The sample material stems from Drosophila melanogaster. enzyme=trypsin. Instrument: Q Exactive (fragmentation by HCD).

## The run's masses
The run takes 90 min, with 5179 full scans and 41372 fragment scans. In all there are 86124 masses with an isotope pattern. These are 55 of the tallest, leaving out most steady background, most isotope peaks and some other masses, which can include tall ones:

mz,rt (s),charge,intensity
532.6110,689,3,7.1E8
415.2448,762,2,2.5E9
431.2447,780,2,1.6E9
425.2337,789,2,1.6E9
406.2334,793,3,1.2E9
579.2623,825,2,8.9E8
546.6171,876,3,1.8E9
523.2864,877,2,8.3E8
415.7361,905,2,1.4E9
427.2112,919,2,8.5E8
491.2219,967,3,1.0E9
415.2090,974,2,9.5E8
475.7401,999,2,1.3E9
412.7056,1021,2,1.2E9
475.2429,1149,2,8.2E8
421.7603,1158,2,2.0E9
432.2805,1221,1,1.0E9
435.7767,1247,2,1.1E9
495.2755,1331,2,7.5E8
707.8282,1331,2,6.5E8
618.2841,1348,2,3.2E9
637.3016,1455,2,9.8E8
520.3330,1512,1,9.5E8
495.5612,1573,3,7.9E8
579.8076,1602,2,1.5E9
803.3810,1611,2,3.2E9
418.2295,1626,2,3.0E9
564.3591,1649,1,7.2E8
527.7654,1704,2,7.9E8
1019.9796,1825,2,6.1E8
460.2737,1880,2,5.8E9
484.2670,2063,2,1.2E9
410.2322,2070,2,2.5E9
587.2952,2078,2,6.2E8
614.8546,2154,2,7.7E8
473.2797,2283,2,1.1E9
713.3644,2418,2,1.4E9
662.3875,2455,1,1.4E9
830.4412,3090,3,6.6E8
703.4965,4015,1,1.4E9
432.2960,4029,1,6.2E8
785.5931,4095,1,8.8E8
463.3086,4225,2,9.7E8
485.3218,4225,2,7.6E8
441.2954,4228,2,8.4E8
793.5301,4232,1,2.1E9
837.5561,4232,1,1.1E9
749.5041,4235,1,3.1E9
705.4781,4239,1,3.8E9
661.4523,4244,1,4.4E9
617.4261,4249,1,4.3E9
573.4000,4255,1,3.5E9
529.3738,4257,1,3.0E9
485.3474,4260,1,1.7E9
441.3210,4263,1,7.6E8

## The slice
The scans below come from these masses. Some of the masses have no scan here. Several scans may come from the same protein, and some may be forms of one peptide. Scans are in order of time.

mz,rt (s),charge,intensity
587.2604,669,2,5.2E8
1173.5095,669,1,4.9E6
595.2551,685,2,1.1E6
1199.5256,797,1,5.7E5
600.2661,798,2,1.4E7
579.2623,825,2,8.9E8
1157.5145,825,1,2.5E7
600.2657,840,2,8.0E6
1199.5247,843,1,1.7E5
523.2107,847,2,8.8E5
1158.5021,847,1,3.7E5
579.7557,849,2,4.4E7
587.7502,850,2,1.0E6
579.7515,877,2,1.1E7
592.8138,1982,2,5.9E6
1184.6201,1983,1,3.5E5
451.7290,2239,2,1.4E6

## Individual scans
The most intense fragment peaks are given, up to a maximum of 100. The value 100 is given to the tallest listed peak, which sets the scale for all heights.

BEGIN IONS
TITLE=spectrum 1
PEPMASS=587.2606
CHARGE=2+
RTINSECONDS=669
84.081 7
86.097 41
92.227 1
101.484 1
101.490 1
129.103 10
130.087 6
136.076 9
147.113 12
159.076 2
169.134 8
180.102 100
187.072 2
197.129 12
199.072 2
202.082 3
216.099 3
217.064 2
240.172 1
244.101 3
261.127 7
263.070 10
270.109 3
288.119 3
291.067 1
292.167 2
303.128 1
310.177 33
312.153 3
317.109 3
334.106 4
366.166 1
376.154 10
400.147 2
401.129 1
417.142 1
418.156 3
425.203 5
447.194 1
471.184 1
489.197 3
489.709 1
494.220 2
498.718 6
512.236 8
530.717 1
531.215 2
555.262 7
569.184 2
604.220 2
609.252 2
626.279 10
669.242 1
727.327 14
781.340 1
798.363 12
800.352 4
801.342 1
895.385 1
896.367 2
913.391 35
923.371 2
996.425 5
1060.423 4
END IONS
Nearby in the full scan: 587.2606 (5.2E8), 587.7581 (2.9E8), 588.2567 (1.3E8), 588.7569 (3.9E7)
Proposed peptide: LM(ox)DATNSDYK
Est. probability: 99%
Source protein: Larval serum protein 2 (Lsp2, Q24388)
Ions assigned: Imm-K-NH3 (84.081), Imm-L/I (86.097), y1-H2O (129.103), y1-NH3 (130.087), Imm-Y (136.076), y1 (147.113), int DA-CO (159.076), int DA (187.072), b2-CH4SO (197.129), int NS (202.082), int TN (216.099), b2 (261.127), int M(ox)D (263.070), int DAT-H2O (270.109), int DAT (288.119), y2-H2O (292.167), int TNS (303.128), y2 (310.177), b3-CH4SO (312.153), int NSD (317.109), int M(ox)DA (334.106), b3 (376.154), int TNSD (418.156), y3 (425.203), b4 (447.194), y9-CH4SO^2 (498.718), y4 (512.236), y9^2 (530.717), y9^2 M+1 (531.215), precursor-CH4SO^2 (555.262), y5-NH3 (609.252), y5 (626.279), y6 (727.327), y7-NH3 (781.340), y7 (798.363), y8-H2O (895.385), y8-NH3 (896.367), y8 (913.391), y9-CH4SO (996.425), y9 (1060.423)

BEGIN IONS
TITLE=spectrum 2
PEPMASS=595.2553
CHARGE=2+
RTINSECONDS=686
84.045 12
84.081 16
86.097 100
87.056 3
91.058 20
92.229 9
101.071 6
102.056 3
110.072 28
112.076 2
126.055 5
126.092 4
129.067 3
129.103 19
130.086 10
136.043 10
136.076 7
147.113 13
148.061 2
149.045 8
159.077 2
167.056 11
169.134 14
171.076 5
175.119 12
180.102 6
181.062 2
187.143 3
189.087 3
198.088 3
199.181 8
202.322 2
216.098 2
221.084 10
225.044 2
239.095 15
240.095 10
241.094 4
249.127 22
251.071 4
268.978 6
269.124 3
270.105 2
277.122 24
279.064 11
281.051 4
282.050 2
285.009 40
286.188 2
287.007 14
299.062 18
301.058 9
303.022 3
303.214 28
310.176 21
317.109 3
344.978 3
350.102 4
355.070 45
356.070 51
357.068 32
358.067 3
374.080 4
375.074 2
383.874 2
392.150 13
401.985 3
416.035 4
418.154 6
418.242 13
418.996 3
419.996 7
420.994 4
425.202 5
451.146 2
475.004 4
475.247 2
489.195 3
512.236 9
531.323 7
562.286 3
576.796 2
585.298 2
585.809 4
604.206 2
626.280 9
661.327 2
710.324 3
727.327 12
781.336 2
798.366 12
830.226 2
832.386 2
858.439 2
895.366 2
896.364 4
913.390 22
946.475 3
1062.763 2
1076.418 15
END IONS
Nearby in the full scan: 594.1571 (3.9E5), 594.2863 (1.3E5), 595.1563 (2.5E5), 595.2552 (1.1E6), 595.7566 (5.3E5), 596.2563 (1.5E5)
Compared with scan 1, the neutral mass is about 15.99 Da heavier. Recurring here: scan 1's y1, y2, y3, y4, y5, y6, y7 and y8. Moved by the same mass: scan 1's b2 to 277.122, b3 to 392.150, y9 to 1076.418.
Proposed peptide: LM(diox)DATNSDYK
Est. probability: 90%
Source protein: Larval serum protein 2 (Lsp2, Q24388)
Ions assigned: Imm-K-NH3 (84.081), Imm-L/I (86.097), Imm-N (87.056), y1-H2O (129.103), y1-NH3 (130.086), Imm-Y (136.076), y1 (147.113), a2 (249.127), b2 (277.122), y2 (310.176), int NSD (317.109), int M(diox)DA (350.102), b3 (392.150), int TNSD (418.154), y3 (425.202), y4 (512.236), y5 (626.280), y6 (727.327), y7-NH3 (781.336), y7 (798.366), y8-NH3 (896.364), y8 (913.390), y9 (1076.418)

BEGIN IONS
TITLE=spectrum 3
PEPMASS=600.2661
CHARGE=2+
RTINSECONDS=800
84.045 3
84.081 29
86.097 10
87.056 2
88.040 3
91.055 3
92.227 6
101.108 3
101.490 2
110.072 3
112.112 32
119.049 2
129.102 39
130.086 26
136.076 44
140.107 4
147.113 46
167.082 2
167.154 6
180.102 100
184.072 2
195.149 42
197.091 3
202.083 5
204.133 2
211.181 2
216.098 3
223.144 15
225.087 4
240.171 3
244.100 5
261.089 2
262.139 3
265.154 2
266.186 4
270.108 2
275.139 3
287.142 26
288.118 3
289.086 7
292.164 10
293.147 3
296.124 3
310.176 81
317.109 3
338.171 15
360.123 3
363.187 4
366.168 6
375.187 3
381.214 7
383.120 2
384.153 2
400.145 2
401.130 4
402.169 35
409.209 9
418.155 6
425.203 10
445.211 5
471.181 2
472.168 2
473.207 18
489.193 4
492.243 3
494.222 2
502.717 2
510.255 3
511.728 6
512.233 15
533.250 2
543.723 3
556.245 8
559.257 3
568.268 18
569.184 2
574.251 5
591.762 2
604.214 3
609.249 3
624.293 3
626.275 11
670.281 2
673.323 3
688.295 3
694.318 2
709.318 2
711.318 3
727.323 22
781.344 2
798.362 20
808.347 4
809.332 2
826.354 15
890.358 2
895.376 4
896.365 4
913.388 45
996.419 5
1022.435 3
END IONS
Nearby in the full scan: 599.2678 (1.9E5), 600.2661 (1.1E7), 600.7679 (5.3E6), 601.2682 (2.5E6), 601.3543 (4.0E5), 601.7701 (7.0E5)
Compared with scan 1, the neutral mass is about 26.01 Da heavier. Shared peaks include that scan's y1, y2, y3, y4, y5, y6, y7 and y8. Moved by the same mass: scan 1's b2 to 287.142, b3 to 402.169, b4 to 473.207.
Proposed peptide: (+26)-LM(ox)DATNSDYK
Est. probability: 90%
Source protein: Larval serum protein 2 (Lsp2, Q24388)
Ions assigned: Imm-K-NH3 (84.081), Imm-L/I (86.097), Imm-N (87.056), Imm-D (88.040), Imm-K (101.108), a1 (112.112), y1-H2O (129.102), y1-NH3 (130.086), Imm-Y (136.076), b1 (140.107), y1 (147.113), int NS-H2O (184.072), int NS (202.083), int TN (216.098), b2-CH4SO (223.144), int DAT-H2O (270.108), b2 (287.142), int DAT (288.118), y2-H2O (292.164), y2-NH3 (293.147), y2 (310.176), int NSD (317.109), b3-CH4SO (338.171), b3 (402.169), b4-CH4SO (409.209), int TNSD (418.155), y3 (425.203), a4 (445.211), b4 (473.207), y4-H2O (494.222), b5-CH4SO (510.255), y4 (512.233), b5-H2O (556.245), precursor-CH4SO^2 (568.268), b5 (574.251), y5-NH3 (609.249), y5 (626.275), b6-H2O (670.281), b6 (688.295), y6-H2O (709.318), y6 (727.323), y7-NH3 (781.344), y7 (798.362), b8-CH4SO (826.354), b8 (890.358), y8-H2O (895.376), y8-NH3 (896.365), y8 (913.388)

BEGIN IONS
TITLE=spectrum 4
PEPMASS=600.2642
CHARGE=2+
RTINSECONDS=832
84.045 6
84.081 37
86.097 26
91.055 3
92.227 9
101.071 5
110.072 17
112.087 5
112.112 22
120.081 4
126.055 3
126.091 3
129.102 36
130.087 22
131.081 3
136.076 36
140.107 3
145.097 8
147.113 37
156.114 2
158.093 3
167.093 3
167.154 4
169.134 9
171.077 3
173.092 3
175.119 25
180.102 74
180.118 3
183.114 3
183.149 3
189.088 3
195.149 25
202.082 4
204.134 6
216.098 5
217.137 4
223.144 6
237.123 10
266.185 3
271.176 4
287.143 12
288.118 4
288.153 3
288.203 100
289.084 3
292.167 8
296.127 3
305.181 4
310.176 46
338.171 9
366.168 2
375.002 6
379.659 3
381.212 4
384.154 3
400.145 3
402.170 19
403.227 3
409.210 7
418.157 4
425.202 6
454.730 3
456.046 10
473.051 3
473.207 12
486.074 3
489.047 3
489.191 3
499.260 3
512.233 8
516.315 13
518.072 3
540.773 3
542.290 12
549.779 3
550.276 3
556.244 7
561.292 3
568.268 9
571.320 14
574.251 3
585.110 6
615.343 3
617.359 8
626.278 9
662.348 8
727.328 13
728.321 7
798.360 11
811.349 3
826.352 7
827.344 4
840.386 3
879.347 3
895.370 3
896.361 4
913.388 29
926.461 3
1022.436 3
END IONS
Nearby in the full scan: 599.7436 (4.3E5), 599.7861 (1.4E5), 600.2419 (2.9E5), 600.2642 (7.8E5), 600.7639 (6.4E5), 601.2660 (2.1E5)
Same precursor as scan 3. Shared peaks include that scan's y1, y2, y3, y4, y5, y6, y7 and y8.
Proposed peptide: (+26)-LM(ox)DATNSDYK
Est. probability: 90%
Source protein: Larval serum protein 2 (Lsp2, Q24388)
Ions assigned: Imm-K-NH3 (84.081), Imm-L/I (86.097), a1 (112.112), y1-H2O (129.102), y1-NH3 (130.087), Imm-Y (136.076), b1 (140.107), y1 (147.113), b2-CH4SO (223.144), b2 (287.143), int DAT (288.118), y2-H2O (292.167), y2 (310.176), b3-CH4SO (338.171), b3-H2O (384.154), b3 (402.170), b4-CH4SO (409.210), int TNSD (418.157), y3 (425.202), b4 (473.207), y4 (512.233), b5-H2O (556.244), precursor-CH4SO^2 (568.268), b5 (574.251), y5 (626.278), y6 (727.328), y7 (798.360), b8-CH4SO (826.352), y8-H2O (895.370), y8-NH3 (896.361), y8 (913.388)

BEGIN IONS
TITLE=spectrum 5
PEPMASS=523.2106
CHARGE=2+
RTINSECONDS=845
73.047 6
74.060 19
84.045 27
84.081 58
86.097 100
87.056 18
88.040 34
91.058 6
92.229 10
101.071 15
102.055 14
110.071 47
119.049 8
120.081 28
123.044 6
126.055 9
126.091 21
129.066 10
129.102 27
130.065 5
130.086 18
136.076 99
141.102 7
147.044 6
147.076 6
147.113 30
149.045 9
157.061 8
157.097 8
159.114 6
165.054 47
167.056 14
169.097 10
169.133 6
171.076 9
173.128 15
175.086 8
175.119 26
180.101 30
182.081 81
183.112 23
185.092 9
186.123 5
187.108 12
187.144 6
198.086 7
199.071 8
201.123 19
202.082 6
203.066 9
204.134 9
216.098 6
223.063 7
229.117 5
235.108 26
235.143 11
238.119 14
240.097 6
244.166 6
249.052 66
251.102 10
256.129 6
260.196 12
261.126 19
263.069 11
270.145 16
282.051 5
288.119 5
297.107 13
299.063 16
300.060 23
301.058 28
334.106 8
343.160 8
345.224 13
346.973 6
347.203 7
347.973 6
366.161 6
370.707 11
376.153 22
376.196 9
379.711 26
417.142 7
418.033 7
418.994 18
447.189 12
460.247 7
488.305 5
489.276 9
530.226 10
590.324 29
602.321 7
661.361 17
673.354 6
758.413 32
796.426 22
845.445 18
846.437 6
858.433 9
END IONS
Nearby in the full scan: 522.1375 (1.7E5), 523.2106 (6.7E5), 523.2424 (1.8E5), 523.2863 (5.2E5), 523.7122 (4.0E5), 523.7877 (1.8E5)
Relative to scan 1, this peptide measures about 128.10 Da lighter. Shared peaks include scan 1's b2, b3 and b4. Moved by the same mass: scan 1's y2 to 182.081 (y1 here), y3 to 297.107 (y2 here).
Proposed peptide: LM(ox)DATNSDY
Est. probability: 70%
Source protein: Larval serum protein 2 (Lsp2, Q24388), if the peptide is right
Ions assigned: Imm-T (74.060), Imm-L/I (86.097), Imm-N (87.056), Imm-D (88.040), Imm-Y (136.076), y1 (182.081), b2 (261.126), int DAT (288.119), y2 (297.107), int M(ox)DA (334.106), b3 (376.153), b4 (447.189), b5-H2O (530.226)

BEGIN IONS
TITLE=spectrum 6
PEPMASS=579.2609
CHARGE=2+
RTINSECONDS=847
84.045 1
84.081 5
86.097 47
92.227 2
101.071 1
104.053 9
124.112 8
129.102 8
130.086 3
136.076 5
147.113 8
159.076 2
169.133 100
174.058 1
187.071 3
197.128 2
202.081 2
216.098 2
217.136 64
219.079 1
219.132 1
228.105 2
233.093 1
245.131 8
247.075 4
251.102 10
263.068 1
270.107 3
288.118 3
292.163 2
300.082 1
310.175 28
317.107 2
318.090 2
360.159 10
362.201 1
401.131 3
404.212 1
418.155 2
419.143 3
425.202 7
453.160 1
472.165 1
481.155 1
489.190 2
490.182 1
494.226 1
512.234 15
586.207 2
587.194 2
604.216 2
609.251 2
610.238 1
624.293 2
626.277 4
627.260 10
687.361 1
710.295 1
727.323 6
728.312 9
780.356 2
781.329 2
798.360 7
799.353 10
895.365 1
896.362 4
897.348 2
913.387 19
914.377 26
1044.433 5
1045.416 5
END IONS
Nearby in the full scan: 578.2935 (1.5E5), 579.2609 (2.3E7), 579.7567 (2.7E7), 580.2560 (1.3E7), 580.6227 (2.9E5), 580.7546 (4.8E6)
Against scan 1, the neutral mass is about 16.00 Da lighter. Shared peaks include that scan's y1, y2, y3, y4, y5, y6, y7 and y8. Moved by the same mass: that scan's b2 to 245.131, b3 to 360.159, y9 to 1044.433.
Proposed peptide: LMDATNSDYK
Est. probability: 99%
Source protein: Larval serum protein 2 (Lsp2, Q24388)
Ions assigned: Imm-K-NH3 (84.081), Imm-L/I (86.097), Imm-M (104.053), y1-H2O (129.102), y1-NH3 (130.086), Imm-Y (136.076), y1 (147.113), int DA-CO (159.076), int DA (187.071), int NS (202.081), int TN (216.098), a2 (217.136), int MD-CO (219.079), b2 (245.131), int MD (247.075), int DAT-H2O (270.107), int DAT (288.118), y2-H2O (292.163), y2 (310.175), int NSD (317.107), b3 (360.159), int TNSD (418.155), y3 (425.202), y4-H2O (494.226), y4 (512.234), y5-NH3 (609.251), y5 (626.277), y6-NH3 (710.295), y6 (727.323), y7-H2O (780.356), y7-NH3 (781.329), y7 (798.360), y8-NH3 (896.362), y8 (913.387), y9 (1044.433)

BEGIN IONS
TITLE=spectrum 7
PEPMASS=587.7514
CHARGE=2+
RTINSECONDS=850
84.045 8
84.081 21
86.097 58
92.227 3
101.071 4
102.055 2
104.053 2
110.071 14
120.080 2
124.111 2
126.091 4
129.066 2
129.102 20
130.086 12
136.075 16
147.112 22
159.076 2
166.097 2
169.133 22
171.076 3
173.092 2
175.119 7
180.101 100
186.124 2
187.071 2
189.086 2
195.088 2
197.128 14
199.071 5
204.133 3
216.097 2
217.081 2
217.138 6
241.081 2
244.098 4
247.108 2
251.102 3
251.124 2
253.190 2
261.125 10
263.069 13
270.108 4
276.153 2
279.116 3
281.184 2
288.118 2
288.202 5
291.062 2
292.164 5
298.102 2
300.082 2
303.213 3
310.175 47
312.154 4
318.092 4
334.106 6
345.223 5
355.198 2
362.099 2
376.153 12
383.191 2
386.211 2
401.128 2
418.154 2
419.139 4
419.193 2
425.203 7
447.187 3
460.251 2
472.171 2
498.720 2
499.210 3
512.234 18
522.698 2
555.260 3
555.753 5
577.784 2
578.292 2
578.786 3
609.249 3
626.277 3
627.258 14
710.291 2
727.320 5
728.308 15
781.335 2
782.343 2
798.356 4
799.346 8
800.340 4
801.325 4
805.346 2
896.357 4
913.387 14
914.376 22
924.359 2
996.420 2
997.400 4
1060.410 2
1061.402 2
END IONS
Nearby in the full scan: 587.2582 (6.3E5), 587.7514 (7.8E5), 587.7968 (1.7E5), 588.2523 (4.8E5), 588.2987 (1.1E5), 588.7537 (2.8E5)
Against scan 1, this peptide measures about 0.98 Da heavier. Shared peaks include that scan's b2, b3, b4, y1, y2, y3 and y4. Moved by the same mass: that scan's y5 to 627.258, y6 to 728.308, y7 to 799.346, y8 to 914.376, y9 to 1061.402.
Proposed peptide: LM(ox)DATN(deam)SDYK
Est. probability: 98%
Source protein: Larval serum protein 2 (Lsp2, Q24388)
Ions assigned: Imm-K-NH3 (84.081), Imm-L/I (86.097), Imm-M (104.053), y1-H2O (129.102), y1-NH3 (130.086), Imm-Y (136.075), y1 (147.112), b2-CH4SO (197.128), b2 (261.125), int DAT-H2O (270.108), int DAT (288.118), y2-H2O (292.164), int N(deam)SD-H2O (300.082), y2 (310.175), b3-CH4SO (312.154), int N(deam)SD (318.092), int M(ox)DA (334.106), b3 (376.153), b4-CH4SO (383.191), int TN(deam)SD (419.139), a4 (419.193), y3 (425.203), b4 (447.187), y4 (512.234), y9-NH3^2 (522.698), precursor-CH4SO^2 (555.753), y5-H2O (609.249), y5 (627.258), y6-H2O (710.291), y6 (728.308), y7-H2O (781.335), y7 (799.346), b8-CH4SO (801.325), y8-H2O (896.357), y8 (914.376), y9 (1061.402)

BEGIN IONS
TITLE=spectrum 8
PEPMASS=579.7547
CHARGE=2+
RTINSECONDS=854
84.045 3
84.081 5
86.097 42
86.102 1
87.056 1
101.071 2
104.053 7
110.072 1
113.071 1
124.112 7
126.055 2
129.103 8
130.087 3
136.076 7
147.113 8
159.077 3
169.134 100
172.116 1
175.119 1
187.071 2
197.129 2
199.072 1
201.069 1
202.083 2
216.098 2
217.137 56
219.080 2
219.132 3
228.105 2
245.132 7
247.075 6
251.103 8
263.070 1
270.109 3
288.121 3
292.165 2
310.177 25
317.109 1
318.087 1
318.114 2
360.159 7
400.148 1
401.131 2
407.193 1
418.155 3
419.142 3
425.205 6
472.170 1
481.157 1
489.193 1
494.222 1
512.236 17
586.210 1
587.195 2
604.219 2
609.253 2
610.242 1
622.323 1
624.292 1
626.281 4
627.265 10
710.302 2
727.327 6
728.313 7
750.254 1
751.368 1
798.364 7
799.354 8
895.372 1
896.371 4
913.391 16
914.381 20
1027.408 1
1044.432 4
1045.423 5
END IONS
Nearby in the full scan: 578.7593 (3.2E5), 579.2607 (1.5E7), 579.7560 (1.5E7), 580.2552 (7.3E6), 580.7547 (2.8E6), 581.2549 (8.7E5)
Compared with scan 6, the neutral mass is about 0.99 Da heavier. The peaks in common include that scan's b2, b3, y1, y2, y3 and y4. Shifted by that mass: that scan's y5 to 627.265, y6 to 728.313, y7 to 799.354, y8 to 914.381, y9 to 1045.423.
Proposed peptide: LMDATN(deam)SDYK
Est. probability: 95%
Source protein: Larval serum protein 2 (Lsp2, Q24388)
Ions assigned: Imm-K-NH3 (84.081), Imm-L/I (86.097), Imm-M (104.053), y1-H2O (129.103), y1-NH3 (130.087), Imm-Y (136.076), y1 (147.113), int DA-CO (159.077), int DA (187.071), a2 (217.137), int MD-CO (219.080), b2 (245.132), int MD (247.075), int DAT-H2O (270.109), int DAT (288.121), y2-H2O (292.165), y2 (310.177), int MDA (318.114), b3 (360.159), y3-H2O (407.193), int TN(deam)SD (419.142), y3 (425.205), int N(deam)SDY (481.157), y4-H2O (494.222), y4 (512.236), y5-H2O (609.253), y5-NH3 (610.242), y5 (627.265), y6-H2O (710.302), y6 (728.313), y7 (799.354), y8-H2O (896.371), y8 (914.381), y9-H2O (1027.408), y9 (1045.423)

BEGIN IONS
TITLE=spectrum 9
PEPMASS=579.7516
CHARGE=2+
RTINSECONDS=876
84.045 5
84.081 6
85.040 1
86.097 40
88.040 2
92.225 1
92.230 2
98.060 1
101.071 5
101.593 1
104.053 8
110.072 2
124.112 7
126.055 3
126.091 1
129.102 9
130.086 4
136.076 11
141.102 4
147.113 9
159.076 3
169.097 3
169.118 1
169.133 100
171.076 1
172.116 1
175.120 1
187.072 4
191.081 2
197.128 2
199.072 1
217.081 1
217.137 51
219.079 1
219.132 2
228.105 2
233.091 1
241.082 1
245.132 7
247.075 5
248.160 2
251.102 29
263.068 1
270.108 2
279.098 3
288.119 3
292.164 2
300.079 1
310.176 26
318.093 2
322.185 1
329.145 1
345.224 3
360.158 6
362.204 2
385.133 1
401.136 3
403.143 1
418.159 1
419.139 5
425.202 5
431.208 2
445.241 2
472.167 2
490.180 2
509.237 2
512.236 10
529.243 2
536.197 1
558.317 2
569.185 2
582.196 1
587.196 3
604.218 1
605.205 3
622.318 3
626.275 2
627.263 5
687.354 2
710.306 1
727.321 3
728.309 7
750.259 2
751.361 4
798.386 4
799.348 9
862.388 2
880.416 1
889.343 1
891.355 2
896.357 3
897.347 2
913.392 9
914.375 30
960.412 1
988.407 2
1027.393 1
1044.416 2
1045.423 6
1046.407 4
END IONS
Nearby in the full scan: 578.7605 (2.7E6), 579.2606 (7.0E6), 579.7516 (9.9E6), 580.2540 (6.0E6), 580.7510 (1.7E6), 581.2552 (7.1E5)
Same precursor as scan 8 and at about the same time. Recurring here: that scan's y2, y3, y4, y5, y6, y7, y8 and y9.
Proposed peptide: LMDATN(deam)SDYK
Est. probability: 98%
Source protein: Larval serum protein 2 (Lsp2, Q24388)
Ions assigned: Imm-K-NH3 (84.081), Imm-L/I (86.097), Imm-D (88.040), Imm-M (104.053), y1-H2O (129.102), y1-NH3 (130.086), Imm-Y (136.076), y1 (147.113), int DA-CO (159.076), int DA (187.072), int TN(deam)-H2O (199.072), int TN(deam) (217.081), a2 (217.137), int MD-CO (219.079), b2 (245.132), int MD (247.075), int DY-CO (251.102), int DAT-H2O (270.108), int DY (279.098), int DAT (288.119), y2-H2O (292.164), y2 (310.176), int N(deam)SD (318.093), b3 (360.158), int DATN(deam) (403.143), int TN(deam)SD (419.139), y3 (425.202), y4 (512.236), y5 (627.263), y6-H2O (710.306), y6 (728.309), y7 (799.348), y8-H2O (896.357), y8-NH3 (897.347), y8 (914.375), y9-H2O (1027.393), y9 (1045.423)

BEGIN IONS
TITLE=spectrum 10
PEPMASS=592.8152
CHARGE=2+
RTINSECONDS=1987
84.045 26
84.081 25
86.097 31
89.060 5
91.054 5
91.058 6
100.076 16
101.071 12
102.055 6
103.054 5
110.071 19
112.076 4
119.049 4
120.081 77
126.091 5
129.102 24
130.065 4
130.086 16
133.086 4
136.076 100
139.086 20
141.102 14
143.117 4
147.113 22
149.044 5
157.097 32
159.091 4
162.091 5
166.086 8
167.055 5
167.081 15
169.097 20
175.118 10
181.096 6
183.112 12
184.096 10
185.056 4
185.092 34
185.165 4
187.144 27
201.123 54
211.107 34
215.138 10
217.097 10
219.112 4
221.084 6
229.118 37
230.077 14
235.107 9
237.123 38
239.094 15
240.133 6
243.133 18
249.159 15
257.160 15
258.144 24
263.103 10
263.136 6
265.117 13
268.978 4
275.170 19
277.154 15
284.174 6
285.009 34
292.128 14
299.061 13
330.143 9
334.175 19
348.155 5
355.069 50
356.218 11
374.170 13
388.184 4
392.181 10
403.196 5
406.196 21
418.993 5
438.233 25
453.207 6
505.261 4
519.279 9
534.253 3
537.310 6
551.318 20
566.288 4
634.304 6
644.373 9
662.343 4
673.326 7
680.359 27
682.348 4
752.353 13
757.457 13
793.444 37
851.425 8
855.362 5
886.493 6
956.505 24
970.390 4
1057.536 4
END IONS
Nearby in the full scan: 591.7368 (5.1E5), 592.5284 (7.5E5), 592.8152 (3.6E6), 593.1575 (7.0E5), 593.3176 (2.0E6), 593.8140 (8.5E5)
Proposed peptide: (+26)-TTYLELYQK
Est. probability: 85%
Source protein: Larval serum protein 2 (Lsp2, Q24388)
Ions assigned: Imm-E-H2O (84.045), Imm-K-NH3 (84.081), Imm-L/I (86.097), a1 (100.076), Imm-Q (101.071), Imm-E (102.055), y1-H2O (129.102), y1-NH3 (130.086), Imm-Y (136.076), y1 (147.113), a2 (201.123), b2-H2O (211.107), b2 (229.118), y2-H2O (257.160), y2-NH3 (258.144), y2 (275.170), int LEL (356.218), b3-H2O (374.170), int YLE-H2O (388.184), b3 (392.181), int YLE (406.196), y3 (438.233), b4 (505.261), int YLEL (519.279), int ELYQ (534.253), y4 (551.318), b5 (634.304), y5-H2O (662.343), y5 (680.359), y6 (793.444), y7 (956.505)

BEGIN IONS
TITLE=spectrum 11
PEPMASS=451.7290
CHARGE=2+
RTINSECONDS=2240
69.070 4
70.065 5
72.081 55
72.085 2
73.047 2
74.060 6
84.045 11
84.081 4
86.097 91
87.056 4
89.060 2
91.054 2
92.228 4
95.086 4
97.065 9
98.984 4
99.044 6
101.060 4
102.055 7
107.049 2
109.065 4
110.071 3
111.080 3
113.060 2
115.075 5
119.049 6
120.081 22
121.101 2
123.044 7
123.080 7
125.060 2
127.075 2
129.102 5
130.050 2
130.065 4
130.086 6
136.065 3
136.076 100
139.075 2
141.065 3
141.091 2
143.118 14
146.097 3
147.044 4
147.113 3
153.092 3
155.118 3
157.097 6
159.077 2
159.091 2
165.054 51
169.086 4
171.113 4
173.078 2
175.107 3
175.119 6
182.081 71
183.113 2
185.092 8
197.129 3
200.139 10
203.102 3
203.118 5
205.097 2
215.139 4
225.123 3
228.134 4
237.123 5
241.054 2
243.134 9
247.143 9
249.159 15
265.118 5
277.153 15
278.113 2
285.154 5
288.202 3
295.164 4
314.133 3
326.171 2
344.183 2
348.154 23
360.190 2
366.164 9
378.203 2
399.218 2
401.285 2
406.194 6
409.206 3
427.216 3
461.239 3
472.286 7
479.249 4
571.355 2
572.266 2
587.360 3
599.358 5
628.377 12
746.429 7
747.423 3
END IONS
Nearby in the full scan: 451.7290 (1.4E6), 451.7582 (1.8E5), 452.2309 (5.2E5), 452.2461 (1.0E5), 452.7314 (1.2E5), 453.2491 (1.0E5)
Proposed peptide: TTYLELY
Est. probability: 95%
Source protein: Larval serum protein 2 (Lsp2, Q24388)
Ions assigned: a1 (74.060), Imm-E-H2O (84.045), Imm-L/I (86.097), Imm-E (102.055), Imm-Y (136.076), a2 (175.107), y1 (182.081), b2-H2O (185.092), b2 (203.102), y2-H2O (277.153), y2 (295.164), b3-H2O (348.154), int TYL-H2O (360.190), b3 (366.164), int TYL (378.203), y3-H2O (406.194), b4-H2O (461.239), b4 (479.249)

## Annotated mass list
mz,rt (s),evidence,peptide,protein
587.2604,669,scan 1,LM(ox)DATNSDYK,Lsp2
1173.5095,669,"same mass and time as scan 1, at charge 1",LM(ox)DATNSDYK,Lsp2
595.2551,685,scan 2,LM(diox)DATNSDYK,Lsp2
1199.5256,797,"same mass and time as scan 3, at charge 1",(+26)-LM(ox)DATNSDYK,Lsp2
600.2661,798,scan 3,(+26)-LM(ox)DATNSDYK,Lsp2
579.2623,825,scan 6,LMDATNSDYK,Lsp2
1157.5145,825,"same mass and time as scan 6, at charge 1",LMDATNSDYK,Lsp2
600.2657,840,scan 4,(+26)-LM(ox)DATNSDYK,Lsp2
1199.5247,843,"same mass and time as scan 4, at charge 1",(+26)-LM(ox)DATNSDYK,Lsp2
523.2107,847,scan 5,LM(ox)DATNSDY (uncertain),"Lsp2, if the peptide is right"
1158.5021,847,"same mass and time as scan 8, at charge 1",LMDATN(deam)SDYK,Lsp2
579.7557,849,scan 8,LMDATN(deam)SDYK,Lsp2
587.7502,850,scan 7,LM(ox)DATN(deam)SDYK,Lsp2
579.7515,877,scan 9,LMDATN(deam)SDYK,Lsp2
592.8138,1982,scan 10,(+26)-TTYLELYQK,Lsp2
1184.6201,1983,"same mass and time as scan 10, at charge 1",(+26)-TTYLELYQK,Lsp2
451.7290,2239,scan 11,TTYLELY,Lsp2

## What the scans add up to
- Scans 1, 2, 3, 4, 6, 7, 8, 9, 10 and 11: 3 peptides of Larval serum protein 2 (Lsp2, Q24388). These scans cover residues 579-597 of its 701 residues. Scan 5 may belong here too.